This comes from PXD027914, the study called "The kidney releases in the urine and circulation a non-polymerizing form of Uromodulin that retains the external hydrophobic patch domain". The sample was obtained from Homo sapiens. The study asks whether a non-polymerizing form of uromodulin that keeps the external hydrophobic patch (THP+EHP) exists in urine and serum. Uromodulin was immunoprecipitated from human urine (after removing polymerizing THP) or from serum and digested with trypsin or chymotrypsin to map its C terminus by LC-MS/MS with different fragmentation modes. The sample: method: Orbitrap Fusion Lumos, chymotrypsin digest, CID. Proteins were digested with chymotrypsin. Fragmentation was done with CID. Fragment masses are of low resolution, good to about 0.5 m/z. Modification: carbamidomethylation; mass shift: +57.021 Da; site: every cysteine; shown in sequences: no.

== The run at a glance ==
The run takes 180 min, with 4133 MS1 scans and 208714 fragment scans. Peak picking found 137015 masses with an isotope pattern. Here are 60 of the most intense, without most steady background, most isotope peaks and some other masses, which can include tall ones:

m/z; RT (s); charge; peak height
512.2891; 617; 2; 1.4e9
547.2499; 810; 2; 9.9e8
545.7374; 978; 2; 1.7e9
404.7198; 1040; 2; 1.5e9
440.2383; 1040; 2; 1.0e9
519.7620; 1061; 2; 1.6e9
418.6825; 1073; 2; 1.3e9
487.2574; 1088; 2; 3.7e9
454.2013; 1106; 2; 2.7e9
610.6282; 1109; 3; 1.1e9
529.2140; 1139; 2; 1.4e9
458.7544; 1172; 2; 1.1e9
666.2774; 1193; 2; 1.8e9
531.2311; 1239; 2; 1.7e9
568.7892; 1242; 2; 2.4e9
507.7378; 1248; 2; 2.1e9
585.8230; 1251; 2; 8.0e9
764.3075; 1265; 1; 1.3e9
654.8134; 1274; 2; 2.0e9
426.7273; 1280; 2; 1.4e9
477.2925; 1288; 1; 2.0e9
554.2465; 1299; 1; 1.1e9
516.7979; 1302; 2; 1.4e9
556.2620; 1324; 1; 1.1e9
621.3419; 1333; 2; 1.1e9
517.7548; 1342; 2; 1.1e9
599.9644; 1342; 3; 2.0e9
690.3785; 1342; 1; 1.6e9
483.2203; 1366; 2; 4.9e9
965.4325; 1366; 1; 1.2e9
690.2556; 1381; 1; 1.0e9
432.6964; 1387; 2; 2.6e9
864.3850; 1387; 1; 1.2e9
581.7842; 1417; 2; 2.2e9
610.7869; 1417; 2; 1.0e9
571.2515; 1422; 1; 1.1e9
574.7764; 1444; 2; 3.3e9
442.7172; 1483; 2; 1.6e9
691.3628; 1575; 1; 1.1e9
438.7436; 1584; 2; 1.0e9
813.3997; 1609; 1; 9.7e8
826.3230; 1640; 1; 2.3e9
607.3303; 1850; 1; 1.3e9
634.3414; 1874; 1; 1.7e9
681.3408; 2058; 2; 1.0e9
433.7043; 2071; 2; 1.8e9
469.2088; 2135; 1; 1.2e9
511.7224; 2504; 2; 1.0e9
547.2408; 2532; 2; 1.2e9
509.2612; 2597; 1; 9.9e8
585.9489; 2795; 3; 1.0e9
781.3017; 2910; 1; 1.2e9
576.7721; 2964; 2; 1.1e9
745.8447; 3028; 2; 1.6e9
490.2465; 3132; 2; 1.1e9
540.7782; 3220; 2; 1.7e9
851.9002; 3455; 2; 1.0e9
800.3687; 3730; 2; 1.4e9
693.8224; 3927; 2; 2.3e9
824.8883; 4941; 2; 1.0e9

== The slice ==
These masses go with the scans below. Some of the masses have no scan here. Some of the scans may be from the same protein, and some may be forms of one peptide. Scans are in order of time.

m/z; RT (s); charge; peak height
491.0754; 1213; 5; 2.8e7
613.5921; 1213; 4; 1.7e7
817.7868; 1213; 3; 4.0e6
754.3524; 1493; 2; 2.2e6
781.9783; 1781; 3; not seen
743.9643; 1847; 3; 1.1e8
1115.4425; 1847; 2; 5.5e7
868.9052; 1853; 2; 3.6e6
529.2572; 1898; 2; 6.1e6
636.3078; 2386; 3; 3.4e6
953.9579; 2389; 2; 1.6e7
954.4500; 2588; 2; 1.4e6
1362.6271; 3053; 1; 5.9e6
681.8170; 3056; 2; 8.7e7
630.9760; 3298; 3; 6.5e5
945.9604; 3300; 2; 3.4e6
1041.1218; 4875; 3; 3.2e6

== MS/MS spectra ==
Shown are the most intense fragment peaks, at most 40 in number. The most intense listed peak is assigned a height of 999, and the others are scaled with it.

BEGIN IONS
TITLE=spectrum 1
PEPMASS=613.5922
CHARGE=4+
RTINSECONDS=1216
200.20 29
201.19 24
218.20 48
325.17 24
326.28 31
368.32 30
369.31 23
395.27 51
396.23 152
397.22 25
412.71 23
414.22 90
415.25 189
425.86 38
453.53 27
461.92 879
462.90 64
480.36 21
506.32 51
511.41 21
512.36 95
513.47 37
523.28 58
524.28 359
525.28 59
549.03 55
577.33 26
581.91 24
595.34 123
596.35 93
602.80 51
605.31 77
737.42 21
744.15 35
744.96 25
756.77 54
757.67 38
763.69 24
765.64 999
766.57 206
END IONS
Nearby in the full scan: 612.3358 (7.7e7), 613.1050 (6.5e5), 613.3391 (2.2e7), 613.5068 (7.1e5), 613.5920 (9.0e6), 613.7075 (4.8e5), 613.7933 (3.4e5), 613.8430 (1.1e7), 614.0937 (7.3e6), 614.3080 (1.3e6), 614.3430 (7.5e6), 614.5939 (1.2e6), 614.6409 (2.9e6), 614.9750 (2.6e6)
Fragment ions: 765.64 y13++, 461.92 b8++, 737.42 y6
Interpretation: VIRRNPADPQRIPSNPSHRIQ
ID confidence: highly likely, 90%
Protein: EGF-containing fibulin-like extracellular matrix protein 1 (EFEMP1, Q12805)

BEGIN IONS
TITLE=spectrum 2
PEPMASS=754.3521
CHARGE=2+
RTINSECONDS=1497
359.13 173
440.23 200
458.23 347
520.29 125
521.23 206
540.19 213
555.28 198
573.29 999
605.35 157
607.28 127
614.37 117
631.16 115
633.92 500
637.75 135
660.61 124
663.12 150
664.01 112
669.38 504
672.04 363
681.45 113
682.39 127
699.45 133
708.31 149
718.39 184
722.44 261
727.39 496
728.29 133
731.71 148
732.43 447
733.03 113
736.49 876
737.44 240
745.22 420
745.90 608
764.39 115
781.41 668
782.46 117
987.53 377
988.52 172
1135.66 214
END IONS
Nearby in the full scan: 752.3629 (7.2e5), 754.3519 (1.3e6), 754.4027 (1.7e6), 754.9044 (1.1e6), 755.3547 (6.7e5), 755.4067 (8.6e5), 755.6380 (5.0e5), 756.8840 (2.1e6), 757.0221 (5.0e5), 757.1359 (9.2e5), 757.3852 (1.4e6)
Fragment ions: 669.38 y12++, 633.92 y11++, 745.22 prec-H2O++, 672.04 b13++ or b7, 605.35 y10++, 708.31 y6, 607.28 y5
Interpretation: AVAGPEM[Oxidation]QTGRNNF
ID confidence: almost certain, 98%
Protein: EGF-containing fibulin-like extracellular matrix protein 1 (EFEMP1, Q12805)

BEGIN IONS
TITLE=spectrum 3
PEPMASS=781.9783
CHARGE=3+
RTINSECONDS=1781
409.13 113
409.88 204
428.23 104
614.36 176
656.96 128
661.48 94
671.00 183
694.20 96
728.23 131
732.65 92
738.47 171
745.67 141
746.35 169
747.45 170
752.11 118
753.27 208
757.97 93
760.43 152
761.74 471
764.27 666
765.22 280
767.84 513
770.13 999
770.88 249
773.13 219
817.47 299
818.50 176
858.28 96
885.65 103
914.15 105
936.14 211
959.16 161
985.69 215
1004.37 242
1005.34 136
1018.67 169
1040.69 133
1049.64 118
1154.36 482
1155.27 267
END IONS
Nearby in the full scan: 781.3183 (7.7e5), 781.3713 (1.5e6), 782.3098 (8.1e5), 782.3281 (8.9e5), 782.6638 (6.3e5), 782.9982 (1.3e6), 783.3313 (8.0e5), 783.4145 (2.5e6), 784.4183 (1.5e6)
Fragment ions: 1004.37 y9, 936.14 y16++, 671.00 b11++, 614.36 b10++, 959.16 b16++, 760.43 y7, 1005.34 y9 M+1, 728.23 b12++, 428.23 y4
Interpretation: EQSEHNVCQDIDECTAGTHN
ID confidence: highly likely, 90%
Protein: EGF-containing fibulin-like extracellular matrix protein 1 (EFEMP1, Q12805)

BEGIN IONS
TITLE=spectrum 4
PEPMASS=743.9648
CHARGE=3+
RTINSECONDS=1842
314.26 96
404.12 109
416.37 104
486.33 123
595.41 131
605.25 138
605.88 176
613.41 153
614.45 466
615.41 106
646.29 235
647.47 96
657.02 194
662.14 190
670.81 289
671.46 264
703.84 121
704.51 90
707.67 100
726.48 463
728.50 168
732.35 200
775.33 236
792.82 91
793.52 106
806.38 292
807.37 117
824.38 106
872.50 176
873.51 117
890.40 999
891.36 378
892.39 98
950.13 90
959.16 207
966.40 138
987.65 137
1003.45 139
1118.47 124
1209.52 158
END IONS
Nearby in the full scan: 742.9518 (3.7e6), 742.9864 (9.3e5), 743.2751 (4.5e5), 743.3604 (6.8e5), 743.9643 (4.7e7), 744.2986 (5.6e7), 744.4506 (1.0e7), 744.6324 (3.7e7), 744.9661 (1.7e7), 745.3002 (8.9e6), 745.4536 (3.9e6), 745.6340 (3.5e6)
Against scan 3, the neutral mass is about 114.04 Da lighter. The peaks in common include that scan's b10++, b11++, b12++ and b16++. Shifted by that mass: scan 3's y4 to 314.26 (y3 here), y7 to 646.29 (y6 here), y9 to 890.40 (y8 here).
Fragment ions: 890.40 y8, 614.45 b10++, 891.36 y8 M+1, 806.38 b7-H2O, 670.81 b11++, 775.33 y7, 646.29 y6, 959.16 b16++, 728.50 b12++, 1209.52 b10-H2O, 1003.45 y9, 605.25 b10-H2O++, 966.40 b8-H2O, 987.65 b17++, 1118.47 y10, 486.33 y5, 703.84 y12++, 824.38 b7, 647.47 y6 M+1, 314.26 y3, 792.82 b13++, 950.13 b16-H2O++
Interpretation: EQSEHNVCQDIDECTAGTH
ID confidence: almost certain, 99%
Protein: EGF-containing fibulin-like extracellular matrix protein 1 (EFEMP1, Q12805)

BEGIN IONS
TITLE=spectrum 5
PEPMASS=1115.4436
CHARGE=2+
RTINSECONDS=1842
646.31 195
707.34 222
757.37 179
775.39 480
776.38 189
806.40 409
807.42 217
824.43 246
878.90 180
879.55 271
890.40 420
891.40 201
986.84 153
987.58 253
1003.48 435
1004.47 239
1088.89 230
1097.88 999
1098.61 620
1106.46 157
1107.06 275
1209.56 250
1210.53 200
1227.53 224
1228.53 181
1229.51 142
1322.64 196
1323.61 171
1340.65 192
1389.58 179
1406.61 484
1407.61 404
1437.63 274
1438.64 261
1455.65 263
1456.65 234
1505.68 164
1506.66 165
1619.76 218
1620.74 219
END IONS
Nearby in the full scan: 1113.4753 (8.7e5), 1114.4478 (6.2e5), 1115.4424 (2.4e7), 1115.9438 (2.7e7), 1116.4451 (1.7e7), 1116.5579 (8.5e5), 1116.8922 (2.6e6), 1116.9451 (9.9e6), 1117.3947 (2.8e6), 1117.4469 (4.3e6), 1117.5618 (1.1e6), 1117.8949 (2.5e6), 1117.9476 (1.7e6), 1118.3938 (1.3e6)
Same neutral mass as scan 4, at another charge and at about the same time. The peaks in common include scan 4's b7, y6, y7, y8 and y9.
Fragment ions: 1406.61 y12, 775.39 y7, 1003.48 y9, 890.40 y8, 806.40 b7-H2O, 1407.61 y12 M+1, 1437.63 b12-H2O, 1455.65 b12, 1209.56 b10-H2O, 824.43 b7, 1004.47 y9 M+1, 1456.65 b12 M+1, 1227.53 b10, 707.34 b6-H2O, 1620.74 y14 M+1, 1619.76 y14, 891.40 y8 M+1, 1322.64 b11-H2O, 646.31 y6, 1340.65 b11, 776.38 y7 M+1, 878.90 y15++, 757.37 y7-H2O, 1389.58 y12-NH3, 1506.66 y13 M+1, 1505.68 y13, 1106.46 prec-H2O++
Interpretation: EQSEHNVCQDIDECTAGTH
ID confidence: almost certain, 99%
Protein: EGF-containing fibulin-like extracellular matrix protein 1 (EFEMP1, Q12805)

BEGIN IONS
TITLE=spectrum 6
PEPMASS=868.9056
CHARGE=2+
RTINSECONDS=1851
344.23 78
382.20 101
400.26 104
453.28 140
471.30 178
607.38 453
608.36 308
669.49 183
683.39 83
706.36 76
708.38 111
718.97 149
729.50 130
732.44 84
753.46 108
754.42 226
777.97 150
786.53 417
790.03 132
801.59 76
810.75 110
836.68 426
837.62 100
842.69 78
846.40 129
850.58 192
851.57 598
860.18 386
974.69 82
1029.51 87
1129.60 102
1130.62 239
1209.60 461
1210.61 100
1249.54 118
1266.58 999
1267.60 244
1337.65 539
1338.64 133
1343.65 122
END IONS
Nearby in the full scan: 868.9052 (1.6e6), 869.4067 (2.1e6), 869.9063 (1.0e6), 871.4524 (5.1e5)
Compared with scan 2, this peptide measures about 229.11 Da heavier. Recurring here: scan 2's y5, y6 and y12++.
Fragment ions: 1266.58 y11, 1337.65 y12, 1209.60 y10, 607.38 y5, 786.53 b16++, 860.18 prec-H2O++, 1267.60 y11 M+1, 1130.62 b12, 754.42 b9, 669.49 y12++, 471.30 b6, 718.97 y13++, 453.28 b6-H2O, 1338.64 y12 M+1, 790.03 y15++, 729.50 b15++, 1343.65 b14, 1249.54 y11-NH3, 708.38 y6, 400.26 b5, 382.20 b5-H2O, 1210.61 y10 M+1, 1029.51 b11
Interpretation: SAAAVAGPEM[Oxidation]QTGRNNF
ID confidence: almost certain, 98%
Protein: EGF-containing fibulin-like extracellular matrix protein 1 (EFEMP1, Q12805)

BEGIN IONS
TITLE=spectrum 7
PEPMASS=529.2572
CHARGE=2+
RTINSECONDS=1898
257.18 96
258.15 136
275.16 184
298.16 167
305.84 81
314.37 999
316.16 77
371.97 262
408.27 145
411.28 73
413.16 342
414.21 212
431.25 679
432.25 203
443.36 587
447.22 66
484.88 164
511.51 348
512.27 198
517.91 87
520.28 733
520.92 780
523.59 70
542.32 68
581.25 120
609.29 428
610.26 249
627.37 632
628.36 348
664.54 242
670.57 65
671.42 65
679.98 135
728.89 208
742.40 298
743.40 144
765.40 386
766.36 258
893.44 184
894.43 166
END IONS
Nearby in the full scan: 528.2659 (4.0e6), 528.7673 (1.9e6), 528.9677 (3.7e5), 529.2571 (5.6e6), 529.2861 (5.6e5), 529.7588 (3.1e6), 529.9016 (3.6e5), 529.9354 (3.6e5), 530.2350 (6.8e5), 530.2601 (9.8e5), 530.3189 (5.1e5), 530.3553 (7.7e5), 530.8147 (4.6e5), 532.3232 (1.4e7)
Fragment ions: 314.37 y5++, 520.28 prec-H2O++, 431.25 y3, 627.37 y5, 609.29 b5-H2O, 765.40 b6-H2O, 413.16 b3-H2O or y3-H2O, 742.40 y6, 371.97 y6++, 432.25 y3 M+1, 275.16 y2, 893.44 b7-H2O, 298.16 b2-H2O, 743.40 y6 M+1, 258.15 y2-NH3, 257.18 y2-H2O, 316.16 b2, 447.22 b7-H2O++
Interpretation: EWDPVRQQ
ID confidence: almost certain, 99%
Protein: EGF-containing fibulin-like extracellular matrix protein 1 (EFEMP1, Q12805)

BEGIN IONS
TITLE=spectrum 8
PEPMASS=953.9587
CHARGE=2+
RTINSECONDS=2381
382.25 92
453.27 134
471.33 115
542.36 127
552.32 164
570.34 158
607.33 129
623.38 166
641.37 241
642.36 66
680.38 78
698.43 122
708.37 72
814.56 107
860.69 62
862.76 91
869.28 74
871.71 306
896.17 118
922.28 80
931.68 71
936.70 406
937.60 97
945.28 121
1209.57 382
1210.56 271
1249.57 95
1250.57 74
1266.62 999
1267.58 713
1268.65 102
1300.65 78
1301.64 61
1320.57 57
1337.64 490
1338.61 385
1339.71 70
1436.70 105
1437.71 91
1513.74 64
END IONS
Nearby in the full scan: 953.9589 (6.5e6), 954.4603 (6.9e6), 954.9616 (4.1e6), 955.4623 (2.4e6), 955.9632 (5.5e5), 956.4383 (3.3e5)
Relative to scan 6, this peptide measures about 170.11 Da heavier. The peaks in common include scan 6's y5, y6, y10, y11 and y12. Moved by the same mass, divided by the ion's charge: scan 6's b5 to 570.34 (b7 here), b6 to 641.37 (b8 here), b12 to 1300.65 (b14 here), b14 to 1513.74 (b16 here), b15++ to 814.56 (b17++ here).
Fragment ions: 1266.62 y11, 1267.58 y11 M+1, 1337.64 y12, 1338.61 y12 M+1, 1209.57 y10, 871.71 b18++, 1210.56 y10 M+1, 641.37 b8, 623.38 b8-H2O, 552.32 b7-H2O, 570.34 b7, 453.27 b6-H2O, 607.33 y5, 542.36 a7, 698.43 b9, 945.28 prec-H2O++, 471.33 b6, 814.56 b17++, 1436.70 y13, 1249.57 y11-NH3, 382.25 b5-H2O, 1437.71 y13 M+1, 680.38 b9-H2O, 1300.65 b14, 869.28 y17++, 1250.57 y11-NH3 M+1, 708.37 y6, 642.36 b8 M+1, 1513.74 b16, 1301.64 b14 M+1, 1320.57 y12-NH3
Interpretation: VASAAAVAGPEM[Oxidation]QTGRNNF
ID confidence: almost certain, 99%
Protein: EGF-containing fibulin-like extracellular matrix protein 1 (EFEMP1, Q12805)

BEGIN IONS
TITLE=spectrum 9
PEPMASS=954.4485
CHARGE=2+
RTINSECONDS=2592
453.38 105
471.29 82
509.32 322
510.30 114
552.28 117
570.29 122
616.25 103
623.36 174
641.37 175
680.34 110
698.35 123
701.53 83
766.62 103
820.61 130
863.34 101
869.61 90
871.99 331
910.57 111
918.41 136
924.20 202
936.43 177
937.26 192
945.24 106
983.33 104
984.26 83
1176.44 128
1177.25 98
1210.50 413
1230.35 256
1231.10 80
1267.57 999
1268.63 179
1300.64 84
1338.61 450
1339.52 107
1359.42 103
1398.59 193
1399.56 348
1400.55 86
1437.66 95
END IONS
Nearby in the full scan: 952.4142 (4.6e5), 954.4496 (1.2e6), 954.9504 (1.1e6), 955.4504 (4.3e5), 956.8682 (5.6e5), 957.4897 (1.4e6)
Fragment ions: 1267.57 y11, 1338.61 y12, 1210.50 y10, 871.99 b18++, 1268.63 y11 M+1, 641.37 b8, 623.36 b8-H2O, 698.35 b9, 570.29 b7, 552.28 b7-H2O, 680.34 b9-H2O, 1339.52 y12 M+1, 945.24 prec-H2O++, 1437.66 y13, 869.61 y17++, 1300.64 b14, 471.29 b6
Interpretation: VASAAAVAGPEM[Oxidation]QTGRN[Deamidated]NF
ID confidence: about even, 45%
Other contenders: VASAAAVAGPEM[Oxidation]QTGRNN[Deamidated]F [about even, 40%]
Protein: EGF-containing fibulin-like extracellular matrix protein 1 (EFEMP1, Q12805)

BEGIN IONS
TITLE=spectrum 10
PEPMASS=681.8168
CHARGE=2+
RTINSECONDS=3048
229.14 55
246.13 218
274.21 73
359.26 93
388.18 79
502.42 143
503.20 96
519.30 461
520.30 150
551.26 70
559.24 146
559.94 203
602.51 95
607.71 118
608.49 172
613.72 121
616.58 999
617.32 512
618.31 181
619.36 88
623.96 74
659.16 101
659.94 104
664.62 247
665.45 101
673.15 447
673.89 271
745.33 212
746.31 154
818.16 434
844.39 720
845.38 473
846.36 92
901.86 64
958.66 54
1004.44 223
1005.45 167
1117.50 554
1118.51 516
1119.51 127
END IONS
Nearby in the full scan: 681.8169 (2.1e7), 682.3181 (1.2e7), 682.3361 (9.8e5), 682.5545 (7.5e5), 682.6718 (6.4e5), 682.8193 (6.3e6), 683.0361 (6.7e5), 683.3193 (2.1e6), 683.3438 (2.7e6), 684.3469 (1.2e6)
Fragment ions: 616.58 b10++, 844.39 b7, 1117.50 b9, 617.32 b5, 845.38 b7 M+1, 519.30 y4, 673.15 prec-H2O++, 1004.44 b8, 246.13 y2, 745.33 b6, 618.31 y5, 1005.45 b8 M+1, 520.30 y4 M+1, 559.24 b9++, 359.26 y3, 619.36 y5 M+1, 229.14 y2-NH3
Interpretation: NCRADQVCINL
ID confidence: almost certain, 99%
Protein: EGF-containing fibulin-like extracellular matrix protein 1 (EFEMP1, Q12805)

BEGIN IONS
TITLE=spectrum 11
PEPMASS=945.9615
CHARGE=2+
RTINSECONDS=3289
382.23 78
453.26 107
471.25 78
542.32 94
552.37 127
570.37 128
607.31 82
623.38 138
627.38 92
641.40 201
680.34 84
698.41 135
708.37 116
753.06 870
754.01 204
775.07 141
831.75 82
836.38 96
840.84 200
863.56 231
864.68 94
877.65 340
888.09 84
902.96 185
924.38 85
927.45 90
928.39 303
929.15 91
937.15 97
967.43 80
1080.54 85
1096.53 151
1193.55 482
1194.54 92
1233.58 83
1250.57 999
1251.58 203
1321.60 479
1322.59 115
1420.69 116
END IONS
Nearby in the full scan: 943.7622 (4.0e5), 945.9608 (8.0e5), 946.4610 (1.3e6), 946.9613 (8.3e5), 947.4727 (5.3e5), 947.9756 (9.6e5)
Compared with scan 8, the neutral mass is about 15.99 Da lighter. Shared peaks include scan 8's b6, b7, b8, b9, y5 and y6. Moved by the same mass, divided by the ion's charge: scan 8's b18++ to 863.56, y10 to 1193.55, y11 to 1250.57, y12 to 1321.60, y13 to 1420.69.
Fragment ions: 1250.57 y11, 1193.55 y10, 1321.60 y12, 863.56 b18++, 1251.58 y11 M+1, 641.40 b8, 1096.53 y9, 623.38 b8-H2O, 698.41 b9, 570.37 b7, 552.37 b7-H2O, 708.37 y6, 1420.69 y13, 1322.59 y12 M+1, 453.26 b6-H2O, 937.15 prec-H2O++, 836.38 y7, 542.32 a7, 1194.54 y10 M+1, 924.38 b11, 680.34 b9-H2O, 1233.58 y11-NH3, 607.31 y5, 967.43 y8, 471.25 b6, 382.23 b5-H2O
Interpretation: VASAAAVAGPEMQTGRNNF
ID confidence: almost certain, 99%
Protein: EGF-containing fibulin-like extracellular matrix protein 1 (EFEMP1, Q12805)

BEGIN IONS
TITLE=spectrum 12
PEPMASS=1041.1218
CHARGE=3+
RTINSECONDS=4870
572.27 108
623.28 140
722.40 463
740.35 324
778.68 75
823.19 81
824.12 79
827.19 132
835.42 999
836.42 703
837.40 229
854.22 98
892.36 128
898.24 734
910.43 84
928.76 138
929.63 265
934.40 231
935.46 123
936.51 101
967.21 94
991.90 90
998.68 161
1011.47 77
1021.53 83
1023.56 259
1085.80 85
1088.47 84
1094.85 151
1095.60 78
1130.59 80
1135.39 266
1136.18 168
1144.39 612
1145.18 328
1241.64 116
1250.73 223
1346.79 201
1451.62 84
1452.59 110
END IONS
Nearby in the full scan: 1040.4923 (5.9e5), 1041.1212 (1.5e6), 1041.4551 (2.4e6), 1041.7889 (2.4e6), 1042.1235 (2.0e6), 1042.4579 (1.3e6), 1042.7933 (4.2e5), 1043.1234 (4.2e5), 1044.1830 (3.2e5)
Fragment ions: 835.42 y8, 898.24 y16++, 1144.39 b18++, 934.40 y9, 1094.85 b17++, 623.28 y6, 935.46 y9 M+1, 1451.62 y13, 1021.53 b8-H2O, 1011.47 a8, 778.68 b12++
Interpretation: EWDPVRQQCKDIDECDIVPDACKGGM
ID confidence: about even, 60%
Protein: EGF-containing fibulin-like extracellular matrix protein 1 (EFEMP1, Q12805), if the peptide is right

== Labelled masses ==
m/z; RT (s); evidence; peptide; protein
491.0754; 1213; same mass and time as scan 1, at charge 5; VIRRNPADPQRIPSNPSHRIQ; EFEMP1
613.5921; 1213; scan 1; VIRRNPADPQRIPSNPSHRIQ; EFEMP1
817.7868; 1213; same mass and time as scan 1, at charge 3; VIRRNPADPQRIPSNPSHRIQ; EFEMP1
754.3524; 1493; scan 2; AVAGPEM[Oxidation]QTGRNNF; EFEMP1
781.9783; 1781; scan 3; EQSEHNVCQDIDECTAGTHN; EFEMP1
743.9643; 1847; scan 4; EQSEHNVCQDIDECTAGTH; EFEMP1
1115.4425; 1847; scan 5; EQSEHNVCQDIDECTAGTH; EFEMP1
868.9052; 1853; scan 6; SAAAVAGPEM[Oxidation]QTGRNNF; EFEMP1
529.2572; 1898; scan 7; EWDPVRQQ; EFEMP1
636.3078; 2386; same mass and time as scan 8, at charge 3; VASAAAVAGPEM[Oxidation]QTGRNNF; EFEMP1
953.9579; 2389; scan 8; VASAAAVAGPEM[Oxidation]QTGRNNF; EFEMP1
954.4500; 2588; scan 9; VASAAAVAGPEM[Oxidation]QTGRN[Deamidated]NF (site uncertain); EFEMP1
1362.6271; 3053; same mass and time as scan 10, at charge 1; NCRADQVCINL; EFEMP1
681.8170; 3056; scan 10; NCRADQVCINL; EFEMP1
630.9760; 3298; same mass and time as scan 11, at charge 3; VASAAAVAGPEMQTGRNNF; EFEMP1
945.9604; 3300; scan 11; VASAAAVAGPEMQTGRNNF; EFEMP1
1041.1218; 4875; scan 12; EWDPVRQQCKDIDECDIVPDACKGGM (uncertain); EFEMP1, if the peptide is right

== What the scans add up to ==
- Scans 1, 2, 3, 4, 5, 6, 7, 8, 9, 10 and 11: 8 peptides of EGF-containing fibulin-like extracellular matrix protein 1 (EFEMP1, Q12805). These scans cover residues 34-41, 119-158 and 164-193 of its 493 residues. Scan 12 may belong here too.